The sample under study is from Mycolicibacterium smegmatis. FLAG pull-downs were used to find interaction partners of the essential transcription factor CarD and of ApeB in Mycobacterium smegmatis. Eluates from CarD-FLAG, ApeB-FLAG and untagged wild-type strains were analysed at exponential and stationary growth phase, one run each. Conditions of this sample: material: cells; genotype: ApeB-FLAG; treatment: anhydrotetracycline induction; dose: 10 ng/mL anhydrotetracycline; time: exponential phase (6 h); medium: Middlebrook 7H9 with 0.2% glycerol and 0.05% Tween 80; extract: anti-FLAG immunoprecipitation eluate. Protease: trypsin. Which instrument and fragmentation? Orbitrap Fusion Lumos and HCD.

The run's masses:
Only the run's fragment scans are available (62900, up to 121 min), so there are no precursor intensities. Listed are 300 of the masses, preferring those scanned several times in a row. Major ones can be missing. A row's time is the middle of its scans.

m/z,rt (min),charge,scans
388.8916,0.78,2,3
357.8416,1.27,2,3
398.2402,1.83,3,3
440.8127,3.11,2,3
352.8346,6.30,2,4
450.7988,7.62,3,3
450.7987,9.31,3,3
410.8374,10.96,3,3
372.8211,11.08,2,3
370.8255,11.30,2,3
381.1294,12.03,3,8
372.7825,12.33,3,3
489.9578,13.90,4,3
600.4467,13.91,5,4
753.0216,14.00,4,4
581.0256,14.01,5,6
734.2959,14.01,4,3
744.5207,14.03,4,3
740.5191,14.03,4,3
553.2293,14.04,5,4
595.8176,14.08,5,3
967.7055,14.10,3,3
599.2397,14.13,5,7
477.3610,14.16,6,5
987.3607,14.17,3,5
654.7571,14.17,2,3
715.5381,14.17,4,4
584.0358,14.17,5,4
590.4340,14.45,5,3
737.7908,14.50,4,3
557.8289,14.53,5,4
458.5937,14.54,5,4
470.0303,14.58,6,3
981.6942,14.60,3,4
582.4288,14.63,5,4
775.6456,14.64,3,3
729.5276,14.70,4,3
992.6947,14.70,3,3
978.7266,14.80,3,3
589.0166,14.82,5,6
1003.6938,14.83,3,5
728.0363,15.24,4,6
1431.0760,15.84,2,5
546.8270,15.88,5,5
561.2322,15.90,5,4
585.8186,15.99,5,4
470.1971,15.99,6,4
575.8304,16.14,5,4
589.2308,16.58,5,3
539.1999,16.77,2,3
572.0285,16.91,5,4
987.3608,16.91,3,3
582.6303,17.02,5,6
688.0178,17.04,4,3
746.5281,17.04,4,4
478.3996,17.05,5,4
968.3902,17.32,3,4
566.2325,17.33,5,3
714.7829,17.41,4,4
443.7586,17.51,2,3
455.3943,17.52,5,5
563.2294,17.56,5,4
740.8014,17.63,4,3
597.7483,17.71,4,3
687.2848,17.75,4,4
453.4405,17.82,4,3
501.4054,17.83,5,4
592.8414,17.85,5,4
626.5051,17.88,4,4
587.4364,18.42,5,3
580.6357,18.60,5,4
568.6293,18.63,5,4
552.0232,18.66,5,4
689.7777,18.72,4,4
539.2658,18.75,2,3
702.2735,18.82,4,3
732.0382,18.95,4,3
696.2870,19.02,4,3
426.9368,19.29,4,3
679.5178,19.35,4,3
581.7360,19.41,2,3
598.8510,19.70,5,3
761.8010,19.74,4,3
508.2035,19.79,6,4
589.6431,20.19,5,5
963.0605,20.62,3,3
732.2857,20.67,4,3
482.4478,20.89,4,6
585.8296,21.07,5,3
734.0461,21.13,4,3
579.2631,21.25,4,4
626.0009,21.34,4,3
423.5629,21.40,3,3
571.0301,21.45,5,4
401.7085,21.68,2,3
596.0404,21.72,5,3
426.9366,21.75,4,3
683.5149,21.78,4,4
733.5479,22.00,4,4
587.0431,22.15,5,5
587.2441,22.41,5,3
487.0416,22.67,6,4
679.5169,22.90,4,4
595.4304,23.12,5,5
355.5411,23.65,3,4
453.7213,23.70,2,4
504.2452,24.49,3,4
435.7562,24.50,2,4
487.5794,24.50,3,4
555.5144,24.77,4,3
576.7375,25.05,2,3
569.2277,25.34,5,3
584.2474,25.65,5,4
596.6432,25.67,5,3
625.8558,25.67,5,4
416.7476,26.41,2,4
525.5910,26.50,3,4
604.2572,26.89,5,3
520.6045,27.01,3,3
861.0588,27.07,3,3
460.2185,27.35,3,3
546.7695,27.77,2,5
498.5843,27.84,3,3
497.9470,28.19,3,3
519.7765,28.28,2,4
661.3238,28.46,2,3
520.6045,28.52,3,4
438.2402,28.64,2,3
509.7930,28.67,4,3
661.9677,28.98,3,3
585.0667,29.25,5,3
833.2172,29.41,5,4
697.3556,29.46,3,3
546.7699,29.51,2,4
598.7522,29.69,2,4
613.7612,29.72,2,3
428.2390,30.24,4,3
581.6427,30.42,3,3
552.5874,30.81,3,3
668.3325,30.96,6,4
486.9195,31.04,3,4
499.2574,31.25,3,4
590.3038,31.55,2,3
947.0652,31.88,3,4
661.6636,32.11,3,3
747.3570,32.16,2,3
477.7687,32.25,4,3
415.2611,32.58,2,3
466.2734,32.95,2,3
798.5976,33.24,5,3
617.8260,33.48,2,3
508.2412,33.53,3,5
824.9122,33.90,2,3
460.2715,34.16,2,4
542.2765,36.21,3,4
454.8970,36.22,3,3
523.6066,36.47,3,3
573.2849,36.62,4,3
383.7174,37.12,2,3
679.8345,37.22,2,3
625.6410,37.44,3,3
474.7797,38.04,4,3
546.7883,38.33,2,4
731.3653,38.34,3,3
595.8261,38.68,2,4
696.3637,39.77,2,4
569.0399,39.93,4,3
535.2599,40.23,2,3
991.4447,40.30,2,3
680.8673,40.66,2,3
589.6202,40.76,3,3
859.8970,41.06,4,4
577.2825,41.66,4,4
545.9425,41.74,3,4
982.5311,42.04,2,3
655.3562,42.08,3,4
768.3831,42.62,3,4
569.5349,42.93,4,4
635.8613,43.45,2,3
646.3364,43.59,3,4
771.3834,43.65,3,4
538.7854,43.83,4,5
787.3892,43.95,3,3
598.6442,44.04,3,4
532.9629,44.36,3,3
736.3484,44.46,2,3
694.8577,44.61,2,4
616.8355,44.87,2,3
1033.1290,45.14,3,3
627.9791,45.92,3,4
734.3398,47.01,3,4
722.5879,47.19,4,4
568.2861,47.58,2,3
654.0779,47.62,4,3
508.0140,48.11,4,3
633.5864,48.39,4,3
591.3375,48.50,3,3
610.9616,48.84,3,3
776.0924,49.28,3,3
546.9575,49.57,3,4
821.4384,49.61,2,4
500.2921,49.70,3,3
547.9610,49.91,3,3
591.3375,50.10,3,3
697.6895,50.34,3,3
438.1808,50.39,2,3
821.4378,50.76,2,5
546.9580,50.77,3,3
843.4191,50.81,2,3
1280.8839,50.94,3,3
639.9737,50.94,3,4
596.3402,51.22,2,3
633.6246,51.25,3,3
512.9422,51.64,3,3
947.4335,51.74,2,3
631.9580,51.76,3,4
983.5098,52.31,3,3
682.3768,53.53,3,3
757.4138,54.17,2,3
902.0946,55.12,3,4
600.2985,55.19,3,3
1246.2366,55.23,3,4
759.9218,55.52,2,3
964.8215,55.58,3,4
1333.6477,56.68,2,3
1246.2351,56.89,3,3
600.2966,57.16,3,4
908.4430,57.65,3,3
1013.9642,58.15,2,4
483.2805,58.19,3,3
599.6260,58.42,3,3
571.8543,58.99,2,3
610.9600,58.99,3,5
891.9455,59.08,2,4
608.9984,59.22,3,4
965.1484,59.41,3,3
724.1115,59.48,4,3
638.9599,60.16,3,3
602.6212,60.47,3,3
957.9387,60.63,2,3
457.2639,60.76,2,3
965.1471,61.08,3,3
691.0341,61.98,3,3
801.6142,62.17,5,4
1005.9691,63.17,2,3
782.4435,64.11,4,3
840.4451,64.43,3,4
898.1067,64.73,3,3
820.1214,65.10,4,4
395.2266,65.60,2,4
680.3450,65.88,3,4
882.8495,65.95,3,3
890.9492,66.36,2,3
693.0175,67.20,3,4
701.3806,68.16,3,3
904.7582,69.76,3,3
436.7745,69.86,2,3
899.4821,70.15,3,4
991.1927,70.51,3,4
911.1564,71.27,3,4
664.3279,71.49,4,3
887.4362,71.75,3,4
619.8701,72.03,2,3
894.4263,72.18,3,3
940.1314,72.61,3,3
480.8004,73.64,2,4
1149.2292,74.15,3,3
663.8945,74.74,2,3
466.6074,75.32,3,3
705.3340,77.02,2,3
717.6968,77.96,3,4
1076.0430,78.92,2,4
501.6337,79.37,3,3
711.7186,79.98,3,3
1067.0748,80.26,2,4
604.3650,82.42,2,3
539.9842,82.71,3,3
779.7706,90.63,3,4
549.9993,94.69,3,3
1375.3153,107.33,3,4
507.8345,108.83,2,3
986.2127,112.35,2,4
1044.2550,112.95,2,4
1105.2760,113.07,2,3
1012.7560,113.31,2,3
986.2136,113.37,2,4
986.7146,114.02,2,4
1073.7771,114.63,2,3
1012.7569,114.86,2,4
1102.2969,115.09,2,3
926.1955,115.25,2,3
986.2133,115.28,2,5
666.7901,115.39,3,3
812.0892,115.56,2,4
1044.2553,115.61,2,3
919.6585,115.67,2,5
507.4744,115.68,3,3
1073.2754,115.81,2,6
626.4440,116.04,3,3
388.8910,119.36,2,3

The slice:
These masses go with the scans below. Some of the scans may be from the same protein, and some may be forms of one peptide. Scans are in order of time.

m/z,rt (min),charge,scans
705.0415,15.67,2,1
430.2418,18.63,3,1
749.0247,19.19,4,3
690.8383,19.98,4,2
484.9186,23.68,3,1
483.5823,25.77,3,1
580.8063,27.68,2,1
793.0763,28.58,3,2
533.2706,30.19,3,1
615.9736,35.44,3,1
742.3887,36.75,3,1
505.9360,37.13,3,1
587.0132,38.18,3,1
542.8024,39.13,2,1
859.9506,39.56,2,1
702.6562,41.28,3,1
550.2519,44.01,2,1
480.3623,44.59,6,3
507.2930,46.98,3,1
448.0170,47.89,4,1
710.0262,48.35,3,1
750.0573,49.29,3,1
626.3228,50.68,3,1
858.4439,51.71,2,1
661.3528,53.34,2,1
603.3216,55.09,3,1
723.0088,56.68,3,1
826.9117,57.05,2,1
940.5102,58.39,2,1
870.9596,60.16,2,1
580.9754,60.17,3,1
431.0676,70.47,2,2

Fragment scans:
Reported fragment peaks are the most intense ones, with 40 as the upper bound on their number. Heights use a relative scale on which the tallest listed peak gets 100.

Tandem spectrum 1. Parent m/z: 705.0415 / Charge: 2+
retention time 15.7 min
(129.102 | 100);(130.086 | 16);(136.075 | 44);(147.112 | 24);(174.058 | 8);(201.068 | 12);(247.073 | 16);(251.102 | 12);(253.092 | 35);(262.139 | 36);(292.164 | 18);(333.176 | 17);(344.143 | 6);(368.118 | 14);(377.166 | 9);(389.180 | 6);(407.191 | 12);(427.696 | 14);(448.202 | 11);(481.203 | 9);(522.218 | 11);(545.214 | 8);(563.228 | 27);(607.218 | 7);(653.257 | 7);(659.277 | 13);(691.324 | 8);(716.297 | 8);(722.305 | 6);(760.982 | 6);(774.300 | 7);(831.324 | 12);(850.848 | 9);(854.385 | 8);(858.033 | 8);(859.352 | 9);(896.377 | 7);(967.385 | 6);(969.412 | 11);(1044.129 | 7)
First choice: unidentified

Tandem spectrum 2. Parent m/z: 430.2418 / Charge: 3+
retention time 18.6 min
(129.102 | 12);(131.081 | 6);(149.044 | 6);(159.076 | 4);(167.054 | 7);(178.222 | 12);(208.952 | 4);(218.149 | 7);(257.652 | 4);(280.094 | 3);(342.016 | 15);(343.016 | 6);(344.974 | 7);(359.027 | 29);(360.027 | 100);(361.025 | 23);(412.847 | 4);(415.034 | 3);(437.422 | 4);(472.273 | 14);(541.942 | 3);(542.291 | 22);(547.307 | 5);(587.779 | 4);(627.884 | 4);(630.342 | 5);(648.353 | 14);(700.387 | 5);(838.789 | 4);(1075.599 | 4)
First choice: AGKADVVTDTIAK
Estimated confidence: probable, 90%
Annotation: 129.102 (y(1)-18), 218.149 (y(2)), 542.291 (b(6)), 547.307 (y(5)), 630.342 (y(6)-18), 648.353 (y(6))

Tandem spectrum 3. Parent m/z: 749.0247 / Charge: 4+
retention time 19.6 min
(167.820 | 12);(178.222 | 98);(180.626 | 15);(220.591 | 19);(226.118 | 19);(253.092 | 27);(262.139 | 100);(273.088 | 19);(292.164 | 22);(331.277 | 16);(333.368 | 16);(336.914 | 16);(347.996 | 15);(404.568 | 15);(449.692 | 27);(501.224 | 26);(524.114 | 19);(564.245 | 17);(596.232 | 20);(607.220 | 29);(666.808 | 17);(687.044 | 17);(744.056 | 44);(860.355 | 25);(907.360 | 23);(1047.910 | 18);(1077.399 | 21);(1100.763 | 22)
First choice: no confident match

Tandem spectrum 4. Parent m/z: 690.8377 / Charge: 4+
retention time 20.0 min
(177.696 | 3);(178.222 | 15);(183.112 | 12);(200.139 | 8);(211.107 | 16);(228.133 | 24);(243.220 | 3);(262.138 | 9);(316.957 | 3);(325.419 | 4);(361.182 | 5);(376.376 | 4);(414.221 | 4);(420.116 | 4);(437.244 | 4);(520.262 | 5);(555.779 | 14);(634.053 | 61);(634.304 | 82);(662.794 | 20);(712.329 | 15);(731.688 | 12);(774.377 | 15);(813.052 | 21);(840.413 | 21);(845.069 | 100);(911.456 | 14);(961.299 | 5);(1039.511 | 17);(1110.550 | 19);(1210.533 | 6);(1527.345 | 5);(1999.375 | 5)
First choice: no confident match

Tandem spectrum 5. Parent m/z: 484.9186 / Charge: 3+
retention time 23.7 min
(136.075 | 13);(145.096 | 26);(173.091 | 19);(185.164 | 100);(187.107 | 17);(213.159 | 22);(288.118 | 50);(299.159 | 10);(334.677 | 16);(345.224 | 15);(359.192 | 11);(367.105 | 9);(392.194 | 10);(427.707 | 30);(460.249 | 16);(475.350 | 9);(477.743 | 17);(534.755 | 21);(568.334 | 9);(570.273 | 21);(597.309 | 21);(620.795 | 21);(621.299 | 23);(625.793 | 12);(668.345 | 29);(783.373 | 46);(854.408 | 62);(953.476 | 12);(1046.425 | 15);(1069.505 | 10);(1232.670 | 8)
First choice: VITADVADAHDVAR
Estimated confidence: confident, 99%
Annotation: 145.096 (internal-TA-28), 173.091 (internal-TA), 185.164 (a(2)), 213.159 (b(2)), 288.118 (internal-TAD), 299.159 (y(5)^2), 334.677 (y(6)^2), 345.224 (y(3)), 427.707 (y(8)^2), 460.249 (y(4)), 534.755 (y(10)^2), 570.273 (y(11)^2), 597.309 (y(5)), 620.795 (y(12)^2), 621.299 (y(12)^2 isotope), 668.345 (y(6)), 783.373 (y(7)), 854.408 (y(8)), 953.476 (y(9))

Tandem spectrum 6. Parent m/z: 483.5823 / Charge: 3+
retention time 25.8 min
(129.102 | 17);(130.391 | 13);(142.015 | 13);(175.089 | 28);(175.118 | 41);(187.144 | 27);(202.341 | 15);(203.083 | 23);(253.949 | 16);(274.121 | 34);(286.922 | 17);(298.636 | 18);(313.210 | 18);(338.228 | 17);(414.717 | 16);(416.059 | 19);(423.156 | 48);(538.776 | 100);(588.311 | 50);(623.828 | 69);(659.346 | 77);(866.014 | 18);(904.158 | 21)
First choice: MAAVFTAPERAER
Estimated confidence: confident, 99%
Annotation: 175.089 (a(2)), 175.118 (y(1)), 203.083 (b(2)), 274.121 (b(3)), 414.717 (y(7)^2), 538.776 (y(9)^2), 588.311 (y(10)^2), 623.828 (y(11)^2), 659.346 (y(12)^2)

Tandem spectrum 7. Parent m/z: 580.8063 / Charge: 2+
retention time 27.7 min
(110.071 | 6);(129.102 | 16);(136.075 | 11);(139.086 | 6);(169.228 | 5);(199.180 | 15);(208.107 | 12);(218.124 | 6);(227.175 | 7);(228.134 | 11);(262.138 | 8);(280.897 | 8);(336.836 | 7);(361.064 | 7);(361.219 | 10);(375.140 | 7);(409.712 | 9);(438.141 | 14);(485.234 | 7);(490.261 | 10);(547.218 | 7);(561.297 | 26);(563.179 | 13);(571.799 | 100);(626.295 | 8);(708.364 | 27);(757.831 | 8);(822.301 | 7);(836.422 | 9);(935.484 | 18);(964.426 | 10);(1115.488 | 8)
First choice: QPVQFAESVR
Estimated confidence: confident, 99%
Annotation: 208.107 (b(2)-18), 228.134 (internal-VQ), 361.219 (y(3)), 409.712 (y(7)-18^2), 490.261 (y(4)), 561.297 (y(5)), 571.799 (parent-18^2), 708.364 (y(6)), 836.422 (y(7)), 935.484 (y(8))

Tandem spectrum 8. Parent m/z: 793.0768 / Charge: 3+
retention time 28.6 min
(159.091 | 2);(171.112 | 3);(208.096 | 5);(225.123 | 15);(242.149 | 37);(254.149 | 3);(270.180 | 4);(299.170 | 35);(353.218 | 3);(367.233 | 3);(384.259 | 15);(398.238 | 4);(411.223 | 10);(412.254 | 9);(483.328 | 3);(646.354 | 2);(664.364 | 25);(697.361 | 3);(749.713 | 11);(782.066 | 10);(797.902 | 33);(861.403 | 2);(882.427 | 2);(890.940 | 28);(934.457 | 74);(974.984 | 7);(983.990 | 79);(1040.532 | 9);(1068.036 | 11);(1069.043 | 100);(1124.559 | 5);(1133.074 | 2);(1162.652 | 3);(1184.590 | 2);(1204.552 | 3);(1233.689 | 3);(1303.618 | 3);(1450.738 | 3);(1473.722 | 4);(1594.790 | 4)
First choice: NAAGLAVDAVIFGAGC(+57.02)ADPLYRR
Estimated confidence: possible, 60%
Other contenders: something unlisted, possible, 40%
Annotation: 797.902 (y(14)^2), 882.427 (y(16)-17^2), 890.940 (y(16)^2), 1594.790 (y(14))

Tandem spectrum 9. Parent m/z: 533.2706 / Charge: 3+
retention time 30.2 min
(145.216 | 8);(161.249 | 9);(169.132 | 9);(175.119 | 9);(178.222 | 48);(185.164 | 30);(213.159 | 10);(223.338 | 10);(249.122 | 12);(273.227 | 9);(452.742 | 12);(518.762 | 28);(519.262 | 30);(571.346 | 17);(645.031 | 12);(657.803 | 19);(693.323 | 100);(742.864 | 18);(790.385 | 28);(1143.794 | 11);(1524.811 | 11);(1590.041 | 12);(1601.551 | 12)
First choice: LVAYDQRYDIADR
Estimated confidence: probable, 90%
Annotation: 175.119 (y(1)), 185.164 (a(2)), 213.159 (b(2)), 518.762 (y(8)^2), 519.262 (y(8)^2 isotope), 657.803 (y(10)^2), 693.323 (y(11)^2), 742.864 (y(12)^2)

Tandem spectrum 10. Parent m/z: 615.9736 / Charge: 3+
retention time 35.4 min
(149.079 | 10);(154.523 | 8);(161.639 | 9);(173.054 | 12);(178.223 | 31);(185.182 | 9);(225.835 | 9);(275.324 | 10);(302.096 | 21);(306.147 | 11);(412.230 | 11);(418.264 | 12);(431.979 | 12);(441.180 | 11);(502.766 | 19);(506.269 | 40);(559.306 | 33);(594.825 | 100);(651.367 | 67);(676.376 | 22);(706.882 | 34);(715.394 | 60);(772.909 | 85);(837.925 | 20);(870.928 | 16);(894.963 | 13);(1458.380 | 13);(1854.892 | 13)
First choice: DGEDQIALRGDAVYAPR
Estimated confidence: confident, 99%
Annotation: 173.054 (b(2)), 302.096 (b(3)), 502.766 (y(9)^2), 506.269 (y(4)), 559.306 (y(10)^2), 594.825 (y(11)^2), 651.367 (y(12)^2), 676.376 (y(6)), 706.882 (y(13)-17^2), 715.394 (y(13)^2), 772.909 (y(14)^2)

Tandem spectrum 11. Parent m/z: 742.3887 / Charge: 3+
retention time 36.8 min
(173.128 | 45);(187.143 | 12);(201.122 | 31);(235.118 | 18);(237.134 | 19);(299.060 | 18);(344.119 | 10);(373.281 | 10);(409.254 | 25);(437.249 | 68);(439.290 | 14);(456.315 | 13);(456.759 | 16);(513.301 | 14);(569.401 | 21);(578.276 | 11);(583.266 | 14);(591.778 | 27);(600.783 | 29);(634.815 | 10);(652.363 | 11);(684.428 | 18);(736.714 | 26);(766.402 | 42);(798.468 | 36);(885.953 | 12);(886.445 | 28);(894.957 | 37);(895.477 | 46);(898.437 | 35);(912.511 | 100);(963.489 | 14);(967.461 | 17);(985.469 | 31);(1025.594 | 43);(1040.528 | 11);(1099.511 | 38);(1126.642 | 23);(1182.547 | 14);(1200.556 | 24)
First choice: not identified

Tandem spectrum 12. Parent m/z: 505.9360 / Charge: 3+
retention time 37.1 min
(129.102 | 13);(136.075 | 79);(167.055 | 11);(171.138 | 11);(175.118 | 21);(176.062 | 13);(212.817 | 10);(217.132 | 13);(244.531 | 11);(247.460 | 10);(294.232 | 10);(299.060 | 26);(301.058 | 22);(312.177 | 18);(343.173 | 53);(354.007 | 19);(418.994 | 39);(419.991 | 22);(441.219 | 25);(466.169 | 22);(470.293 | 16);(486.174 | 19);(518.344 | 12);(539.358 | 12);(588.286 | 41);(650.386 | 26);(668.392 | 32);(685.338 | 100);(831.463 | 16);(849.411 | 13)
First choice: KLDLPTYPFEHR
Estimated confidence: confident, 99%
Annotation: 136.075 (Y immonium), 175.118 (y(1)), 312.177 (y(2)), 343.173 (y(5)^2), 441.219 (y(3)), 470.293 (b(4)), 588.286 (y(4)), 650.386 (b(6)-18), 668.392 (b(6)), 685.338 (y(5)), 831.463 (b(7))

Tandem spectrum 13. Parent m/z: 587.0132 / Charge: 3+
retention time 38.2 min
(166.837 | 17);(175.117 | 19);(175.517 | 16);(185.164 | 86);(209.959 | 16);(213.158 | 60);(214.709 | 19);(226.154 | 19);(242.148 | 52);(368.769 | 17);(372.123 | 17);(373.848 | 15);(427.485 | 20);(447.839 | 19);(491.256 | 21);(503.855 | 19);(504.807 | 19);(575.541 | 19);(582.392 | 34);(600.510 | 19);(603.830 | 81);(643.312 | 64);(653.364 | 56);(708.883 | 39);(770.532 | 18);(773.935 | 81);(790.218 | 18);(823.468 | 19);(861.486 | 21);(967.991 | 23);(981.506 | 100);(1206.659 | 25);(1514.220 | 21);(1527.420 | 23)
First choice: IVLQVPKPLQPQQDR
Estimated confidence: confident, 99%
Annotation: 175.117 (y(1)), 185.164 (a(2)), 213.158 (b(2)), 226.154 (internal-PK), 242.148 (internal-LQ), 491.256 (y(8)^2), 603.830 (y(10)^2), 643.312 (y(5)), 653.364 (y(11)^2), 708.883 (y(12)-17^2), 773.935 (y(13)^2), 823.468 (y(14)^2), 981.506 (y(8)), 1206.659 (y(10))

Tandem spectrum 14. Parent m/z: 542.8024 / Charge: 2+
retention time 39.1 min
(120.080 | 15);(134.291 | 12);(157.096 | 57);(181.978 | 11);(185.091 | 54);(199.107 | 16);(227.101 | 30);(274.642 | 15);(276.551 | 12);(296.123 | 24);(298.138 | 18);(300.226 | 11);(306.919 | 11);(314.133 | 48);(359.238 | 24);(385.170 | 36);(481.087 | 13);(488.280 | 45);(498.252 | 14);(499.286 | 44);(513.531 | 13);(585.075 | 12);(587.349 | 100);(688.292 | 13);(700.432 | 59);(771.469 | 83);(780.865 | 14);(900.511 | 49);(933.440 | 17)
First choice: SPEALVELAR
Estimated confidence: confident, 99%
Annotation: 157.096 (a(2)), 185.091 (b(2)), 199.107 (internal-PE-28), 227.101 (internal-PE), 296.123 (b(3)-18), 298.138 (internal-PEA), 314.133 (b(3)), 359.238 (y(3)), 385.170 (b(4)), 488.280 (y(4)), 498.252 (b(5)), 499.286 (y(9)^2), 587.349 (y(5)), 700.432 (y(6)), 771.469 (y(7)), 900.511 (y(8))

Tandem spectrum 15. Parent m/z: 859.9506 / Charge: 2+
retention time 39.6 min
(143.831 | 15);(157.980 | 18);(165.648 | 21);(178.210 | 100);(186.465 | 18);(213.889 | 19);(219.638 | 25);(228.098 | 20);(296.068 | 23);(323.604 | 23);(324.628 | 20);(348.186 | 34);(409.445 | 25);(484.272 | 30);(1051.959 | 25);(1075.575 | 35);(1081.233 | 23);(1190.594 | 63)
First choice: ASSIAVDGGTAASGILGSGK
Estimated confidence: possible, 60%
Other contenders: something unlisted, possible, 40%
Annotation: 228.098 (b(3)-18), 348.186 (y(4)), 1075.575 (y(13)), 1190.594 (y(14))

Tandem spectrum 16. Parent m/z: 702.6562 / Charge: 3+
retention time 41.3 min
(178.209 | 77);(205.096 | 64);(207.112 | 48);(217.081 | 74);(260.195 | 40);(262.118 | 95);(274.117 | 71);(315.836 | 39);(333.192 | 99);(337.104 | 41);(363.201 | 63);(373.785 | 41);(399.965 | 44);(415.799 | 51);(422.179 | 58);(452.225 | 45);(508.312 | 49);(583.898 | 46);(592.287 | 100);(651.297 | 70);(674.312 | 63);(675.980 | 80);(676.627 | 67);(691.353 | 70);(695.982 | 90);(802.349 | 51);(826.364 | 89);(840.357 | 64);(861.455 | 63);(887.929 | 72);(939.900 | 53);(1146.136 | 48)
First choice: no reliable match

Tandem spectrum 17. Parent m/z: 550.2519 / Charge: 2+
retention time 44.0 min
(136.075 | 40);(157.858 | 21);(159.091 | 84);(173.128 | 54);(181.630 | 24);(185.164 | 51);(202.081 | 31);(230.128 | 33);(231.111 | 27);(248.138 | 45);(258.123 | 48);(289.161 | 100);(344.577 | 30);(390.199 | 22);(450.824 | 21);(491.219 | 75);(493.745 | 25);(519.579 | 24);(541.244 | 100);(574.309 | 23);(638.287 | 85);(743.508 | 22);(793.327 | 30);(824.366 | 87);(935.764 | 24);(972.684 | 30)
First choice: QFWFSDNR
Estimated confidence: confident, 99%
Annotation: 159.091 (W immonium), 248.138 (a(2)), 258.123 (b(2)-18), 289.161 (y(2)), 491.219 (y(4)), 541.244 (parent-18^2), 638.287 (y(5)), 793.327 (b(6)-18), 824.366 (y(6))

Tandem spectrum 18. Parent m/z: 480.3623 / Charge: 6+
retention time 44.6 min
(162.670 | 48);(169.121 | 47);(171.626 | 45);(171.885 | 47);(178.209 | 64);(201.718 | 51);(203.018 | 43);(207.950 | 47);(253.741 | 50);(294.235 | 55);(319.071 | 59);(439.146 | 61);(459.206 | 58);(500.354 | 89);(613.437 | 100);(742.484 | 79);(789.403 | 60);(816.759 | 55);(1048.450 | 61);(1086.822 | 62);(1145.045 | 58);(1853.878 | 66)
First choice: none found

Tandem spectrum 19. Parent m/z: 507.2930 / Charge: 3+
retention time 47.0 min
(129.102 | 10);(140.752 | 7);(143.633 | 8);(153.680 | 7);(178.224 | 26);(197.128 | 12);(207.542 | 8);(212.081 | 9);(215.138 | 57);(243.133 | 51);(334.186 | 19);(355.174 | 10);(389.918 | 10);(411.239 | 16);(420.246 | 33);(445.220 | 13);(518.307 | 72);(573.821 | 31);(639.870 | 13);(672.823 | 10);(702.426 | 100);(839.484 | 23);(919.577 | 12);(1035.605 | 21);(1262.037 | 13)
First choice: IELEPVHPFVALR
Estimated confidence: probable, 90%
Annotation: 197.128 (internal-PV), 215.138 (a(2)), 243.133 (b(2)), 334.186 (internal-PVH), 420.246 (y(7)^2), 518.307 (y(9)^2), 573.821 (y(10)-18^2), 702.426 (y(6)), 839.484 (y(7)), 1035.605 (y(9))

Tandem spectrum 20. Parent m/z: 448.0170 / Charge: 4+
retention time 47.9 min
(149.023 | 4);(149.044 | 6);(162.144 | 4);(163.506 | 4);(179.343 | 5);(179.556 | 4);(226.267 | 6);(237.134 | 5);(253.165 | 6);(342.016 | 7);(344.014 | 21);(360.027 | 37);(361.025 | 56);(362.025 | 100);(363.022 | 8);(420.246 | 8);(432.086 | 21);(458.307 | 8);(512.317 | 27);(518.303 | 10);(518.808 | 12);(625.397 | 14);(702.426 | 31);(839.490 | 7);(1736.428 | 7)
Against scan 19, this peptide measures about 269.18 Da heavier. The peaks in common include scan 19's y(6), y(7), y(7)^2 and y(9)^2. Shifted by that mass: that scan's b(2) to 512.317 (b(4) here).
First choice: LRIELEPVHPFVALR
Estimated confidence: probable, 90%
Annotation: 253.165 (b(2)-17), 420.246 (y(7)^2), 458.307 (y(4)), 512.317 (b(4)), 518.303 (y(9)^2), 518.808 (y(9)^2 isotope), 625.397 (b(5)), 702.426 (y(6)), 839.490 (y(7))

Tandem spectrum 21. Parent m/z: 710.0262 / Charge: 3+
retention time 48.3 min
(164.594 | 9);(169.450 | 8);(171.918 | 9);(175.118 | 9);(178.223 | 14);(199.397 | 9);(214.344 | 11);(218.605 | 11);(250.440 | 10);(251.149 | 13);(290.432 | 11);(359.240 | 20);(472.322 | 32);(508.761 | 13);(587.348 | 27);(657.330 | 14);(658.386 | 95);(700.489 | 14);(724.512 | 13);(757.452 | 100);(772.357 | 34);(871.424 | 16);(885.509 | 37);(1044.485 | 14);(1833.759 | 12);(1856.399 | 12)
First choice: IHTYAADVGDEAQVADLLAR
Estimated confidence: confident, 99%
Annotation: 175.118 (y(1)), 251.149 (b(2)), 359.240 (y(3)), 472.322 (y(4)), 587.348 (y(5)), 657.330 (b(6)), 658.386 (y(6)), 757.452 (y(7)), 772.357 (b(7)), 871.424 (b(8)), 885.509 (y(8))

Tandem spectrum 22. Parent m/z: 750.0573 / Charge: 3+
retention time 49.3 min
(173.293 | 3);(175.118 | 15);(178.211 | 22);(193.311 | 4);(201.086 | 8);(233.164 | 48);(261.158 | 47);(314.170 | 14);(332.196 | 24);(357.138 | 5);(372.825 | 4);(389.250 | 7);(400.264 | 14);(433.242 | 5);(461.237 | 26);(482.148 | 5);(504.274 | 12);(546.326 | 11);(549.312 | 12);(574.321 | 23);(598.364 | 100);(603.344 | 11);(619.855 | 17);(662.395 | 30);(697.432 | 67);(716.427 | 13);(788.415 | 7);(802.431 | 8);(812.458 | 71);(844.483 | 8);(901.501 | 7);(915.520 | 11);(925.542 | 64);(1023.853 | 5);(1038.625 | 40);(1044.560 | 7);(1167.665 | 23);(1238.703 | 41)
First choice: HQIVALPGSDADEAQLVDTLR
Estimated confidence: confident, 99%
Annotation: 175.118 (y(1)), 389.250 (y(3)), 504.274 (y(4)), 549.312 (b(5)), 603.344 (y(5)), 662.395 (b(6)), 716.427 (y(6)), 844.483 (y(7)), 915.520 (y(8)), 1044.560 (y(9))
Likely interfering peptide: FLAELLDVPTPKR, 2+, precursor 749.94. Ions: 261.158 (b(2)), 332.196 (b(3)), 400.264 (y(3)), 461.237 (b(4)), 574.321 (b(5)), 598.364 (y(5)), 697.432 (y(6)), 802.431 (b(7)), 812.458 (y(7)), 901.501 (b(8)), 925.542 (y(8)), 1038.625 (y(9)), 1167.665 (y(10)), 1238.703 (y(11))

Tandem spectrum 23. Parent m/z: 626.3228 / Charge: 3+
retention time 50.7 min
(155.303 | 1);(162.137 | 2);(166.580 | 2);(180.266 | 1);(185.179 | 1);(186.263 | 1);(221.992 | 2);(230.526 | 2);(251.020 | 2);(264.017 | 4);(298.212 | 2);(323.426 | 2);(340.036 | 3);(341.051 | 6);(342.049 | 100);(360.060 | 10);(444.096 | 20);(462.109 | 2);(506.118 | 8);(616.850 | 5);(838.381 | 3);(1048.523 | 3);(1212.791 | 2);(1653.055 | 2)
First choice: TGAVLTGQTPLDAQYWR
Estimated confidence: possible, 60%
Other contenders: something unlisted, possible, 40%
Annotation: 838.381 (y(6)), 1048.523 (y(8))

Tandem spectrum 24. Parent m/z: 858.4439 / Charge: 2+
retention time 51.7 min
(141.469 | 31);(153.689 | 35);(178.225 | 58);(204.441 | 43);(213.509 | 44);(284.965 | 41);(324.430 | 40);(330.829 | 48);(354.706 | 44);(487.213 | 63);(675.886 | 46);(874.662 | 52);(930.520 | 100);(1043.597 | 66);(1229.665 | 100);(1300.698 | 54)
First choice: ATADGAGELVDTDLVLR
Estimated confidence: probable, 90%
Annotation: 487.213 (b(6)), 930.520 (y(8)), 1043.597 (y(9)), 1229.665 (y(11)), 1300.698 (y(12))

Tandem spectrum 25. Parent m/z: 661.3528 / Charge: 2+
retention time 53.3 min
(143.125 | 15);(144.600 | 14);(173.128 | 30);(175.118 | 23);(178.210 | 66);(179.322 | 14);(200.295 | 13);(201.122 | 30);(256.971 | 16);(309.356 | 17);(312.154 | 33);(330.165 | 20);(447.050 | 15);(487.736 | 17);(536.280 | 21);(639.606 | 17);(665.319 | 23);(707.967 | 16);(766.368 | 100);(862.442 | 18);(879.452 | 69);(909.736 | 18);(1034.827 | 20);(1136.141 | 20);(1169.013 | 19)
First choice: VTELITEFVDR
Estimated confidence: confident, 99%
Annotation: 173.128 (a(2)), 175.118 (y(1)), 201.122 (b(2)), 312.154 (b(3)-18), 330.165 (b(3)), 536.280 (y(4)), 665.319 (y(5)), 766.368 (y(6)), 879.452 (y(7))

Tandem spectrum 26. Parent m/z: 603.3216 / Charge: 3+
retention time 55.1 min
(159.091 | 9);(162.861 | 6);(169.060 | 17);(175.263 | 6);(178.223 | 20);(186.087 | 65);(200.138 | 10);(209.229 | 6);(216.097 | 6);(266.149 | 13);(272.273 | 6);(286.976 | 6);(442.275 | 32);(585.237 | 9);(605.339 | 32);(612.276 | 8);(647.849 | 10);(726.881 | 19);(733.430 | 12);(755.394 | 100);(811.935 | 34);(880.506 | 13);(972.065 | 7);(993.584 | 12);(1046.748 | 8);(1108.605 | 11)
First choice: ANIGGTWDLFKYPGIR
Estimated confidence: confident, 99%
Annotation: 159.091 (W immonium), 169.060 (b(2)-17), 186.087 (b(2)), 216.097 (internal-GGT), 442.275 (y(4)), 605.339 (y(5)), 647.849 (y(10)^2), 726.881 (y(12)^2), 733.430 (y(6)), 755.394 (y(13)^2), 811.935 (y(14)^2), 880.506 (y(7)), 993.584 (y(8)), 1108.605 (y(9))

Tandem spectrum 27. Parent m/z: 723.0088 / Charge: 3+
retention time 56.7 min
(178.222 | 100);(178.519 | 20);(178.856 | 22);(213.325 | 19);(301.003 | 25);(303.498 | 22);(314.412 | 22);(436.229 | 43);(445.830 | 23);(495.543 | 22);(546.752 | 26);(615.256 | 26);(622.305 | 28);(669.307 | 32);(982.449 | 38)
First choice: VTDTDTVVPEQSC(+57.02)LWGFGR
Estimated confidence: possible, 60%
Other contenders: something unlisted, possible, 40%
Annotation: 436.229 (y(4)), 546.752 (y(9)-18^2), 615.256 (b(6)-18), 622.305 (y(5)), 982.449 (y(8))

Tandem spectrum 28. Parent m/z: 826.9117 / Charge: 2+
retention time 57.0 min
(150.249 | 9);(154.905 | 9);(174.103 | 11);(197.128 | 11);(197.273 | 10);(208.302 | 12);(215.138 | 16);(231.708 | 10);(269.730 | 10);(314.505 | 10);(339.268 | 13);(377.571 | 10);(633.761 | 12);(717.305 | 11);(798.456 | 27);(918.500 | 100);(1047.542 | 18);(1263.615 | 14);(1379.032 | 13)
First choice: ELFDTEPVFAETVR
Estimated confidence: possible, 60%
Other contenders: something unlisted, possible, 40%
Annotation: 197.128 (internal-PV), 215.138 (a(2)), 717.305 (b(6)-18), 918.500 (y(8)), 1047.542 (y(9)), 1263.615 (y(11))

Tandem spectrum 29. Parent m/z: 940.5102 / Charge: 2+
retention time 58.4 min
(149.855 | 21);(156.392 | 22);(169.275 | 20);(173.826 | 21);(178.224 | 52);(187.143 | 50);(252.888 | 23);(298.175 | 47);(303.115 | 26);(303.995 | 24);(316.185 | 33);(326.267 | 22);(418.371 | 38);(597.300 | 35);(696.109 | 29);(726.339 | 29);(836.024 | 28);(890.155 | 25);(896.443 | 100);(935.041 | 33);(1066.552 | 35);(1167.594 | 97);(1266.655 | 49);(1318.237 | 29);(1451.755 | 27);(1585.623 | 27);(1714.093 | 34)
First choice: TITLGGAVTGLGIESTSFR
Estimated confidence: probable, 90%
Annotation: 187.143 (a(2)), 298.175 (b(3)-18), 316.185 (b(3)), 597.300 (y(5)), 726.339 (y(6)), 896.443 (y(8)), 1066.552 (y(10)), 1167.594 (y(11)), 1266.655 (y(12)), 1451.755 (y(15))

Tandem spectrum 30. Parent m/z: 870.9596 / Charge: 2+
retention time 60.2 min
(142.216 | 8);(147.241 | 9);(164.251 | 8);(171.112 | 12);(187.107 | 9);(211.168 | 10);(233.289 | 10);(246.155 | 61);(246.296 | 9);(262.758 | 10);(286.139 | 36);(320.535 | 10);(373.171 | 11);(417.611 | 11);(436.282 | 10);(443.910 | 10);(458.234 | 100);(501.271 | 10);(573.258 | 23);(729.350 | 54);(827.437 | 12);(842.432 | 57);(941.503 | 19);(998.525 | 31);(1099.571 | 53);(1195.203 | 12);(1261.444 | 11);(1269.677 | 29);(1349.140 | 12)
First choice: GLDVSGLTGVIGVDPDAR
Estimated confidence: confident, 99%
Annotation: 171.112 (b(2)), 187.107 (internal-VS), 246.155 (y(2)), 286.139 (b(3)), 458.234 (y(4)), 573.258 (y(5)), 729.350 (y(7)), 842.432 (y(8)), 941.503 (y(9)), 998.525 (y(10)), 1099.571 (y(11)), 1269.677 (y(13))

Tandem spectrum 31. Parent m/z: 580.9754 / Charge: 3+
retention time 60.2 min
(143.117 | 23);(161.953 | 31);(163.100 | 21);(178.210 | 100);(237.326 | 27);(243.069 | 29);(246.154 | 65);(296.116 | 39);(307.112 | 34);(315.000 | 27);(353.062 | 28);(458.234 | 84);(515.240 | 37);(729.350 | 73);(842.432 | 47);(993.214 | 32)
The same neutral mass as scan 30, at another charge and at about the same time. The peaks in common include scan 30's y(2), y(4), y(7) and y(8).
First choice: GLDVSGLTGVIGVDPDAR
Estimated confidence: possible, 60%
Other contenders: something unlisted, possible, 40%
Annotation: 143.117 (a(2)), 246.154 (y(2)), 458.234 (y(4)), 729.350 (y(7)), 842.432 (y(8))

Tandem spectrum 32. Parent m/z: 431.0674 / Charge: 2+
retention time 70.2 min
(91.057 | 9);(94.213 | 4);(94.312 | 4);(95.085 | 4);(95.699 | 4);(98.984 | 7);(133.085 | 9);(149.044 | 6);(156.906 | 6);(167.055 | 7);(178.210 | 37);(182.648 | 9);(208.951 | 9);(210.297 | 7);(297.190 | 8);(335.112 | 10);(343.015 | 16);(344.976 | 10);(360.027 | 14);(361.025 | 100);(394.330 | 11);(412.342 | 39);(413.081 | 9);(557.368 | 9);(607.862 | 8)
First choice: none found

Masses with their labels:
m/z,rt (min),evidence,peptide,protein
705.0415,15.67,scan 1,unknown,-
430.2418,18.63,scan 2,AGKADVVTDTIAK,ethA
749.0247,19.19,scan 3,unknown,-
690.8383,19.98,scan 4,unknown,-
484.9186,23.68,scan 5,VITADVADAHDVAR,pks
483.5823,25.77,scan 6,MAAVFTAPERAER,pks
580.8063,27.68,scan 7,QPVQFAESVR,pks
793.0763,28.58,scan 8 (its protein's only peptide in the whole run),NAAGLAVDAVIFGAGC(+57.02)ADPLYRR (uncertain),"23s ribosomal RNA methyltransferase (A0R432), if the peptide is right (rests on one peptide)"
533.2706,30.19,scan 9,LVAYDQRYDIADR,Delta(24)-sterol reductase (A0R5R4)
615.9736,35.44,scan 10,DGEDQIALRGDAVYAPR,pks
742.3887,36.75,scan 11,unknown,-
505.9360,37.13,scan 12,KLDLPTYPFEHR,pks
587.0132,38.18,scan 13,IVLQVPKPLQPQQDR,pks
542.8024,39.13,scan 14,SPEALVELAR,pks
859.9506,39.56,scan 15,ASSIAVDGGTAASGILGSGK (uncertain),"pks, if the peptide is right"
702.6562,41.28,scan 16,unknown,-
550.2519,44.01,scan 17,QFWFSDNR,pks
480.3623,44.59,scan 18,unknown,-
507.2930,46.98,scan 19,IELEPVHPFVALR,Delta(24)-sterol reductase (A0R5R4)
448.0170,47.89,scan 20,LRIELEPVHPFVALR,Delta(24)-sterol reductase (A0R5R4)
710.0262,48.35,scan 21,IHTYAADVGDEAQVADLLAR,pks
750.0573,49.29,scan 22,HQIVALPGSDADEAQLVDTLR,pks
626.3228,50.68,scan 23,TGAVLTGQTPLDAQYWR (uncertain),"pks, if the peptide is right"
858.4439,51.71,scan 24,ATADGAGELVDTDLVLR,Saccharopine dehydrogenase (A0R157)
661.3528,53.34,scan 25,VTELITEFVDR,"Hydrolase, alpha/beta fold family protein, putative (A0QSZ4)"
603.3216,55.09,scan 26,ANIGGTWDLFKYPGIR,ethA
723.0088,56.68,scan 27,VTDTDTVVPEQSC(+57.02)LWGFGR (uncertain),"pks, if the peptide is right"
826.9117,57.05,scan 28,ELFDTEPVFAETVR (uncertain),"pks, if the peptide is right"
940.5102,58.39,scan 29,TITLGGAVTGLGIESTSFR,Delta(24)-sterol reductase (A0R5R4)
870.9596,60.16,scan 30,GLDVSGLTGVIGVDPDAR,Delta(24)-sterol reductase (A0R5R4)
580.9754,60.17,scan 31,GLDVSGLTGVIGVDPDAR (uncertain),"Delta(24)-sterol reductase (A0R5R4), if the peptide is right"
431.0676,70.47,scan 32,unknown,-

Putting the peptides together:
- Scans 2 and 26: 2 peptides of FAD-containing monooxygenase EthA (ethA, A0R665). These scans cover residues 39-54 and 307-319 of its 492 residues.
- Scans 5, 6, 7, 10, 12, 13, 14, 17, 21 and 22: 10 peptides of Polyketide synthase (pks, Q3L885). These scans cover residues 678-690, 879-898, 1013-1033, 1148-1164, 1239-1252, 2020-2029, 2346-2355, 3281-3295 and 3349-3368 of its 3652 residues. Scans 15, 23, 27 and 28 may belong here too.
- Scans 9, 19, 20, 29 and 30: 5 peptides of Delta(24)-sterol reductase (MSMEG_6283, A0R5R4). These scans cover residues 52-69, 101-119, 167-181 and 307-319 of its 466 residues. Scan 31 may belong here too.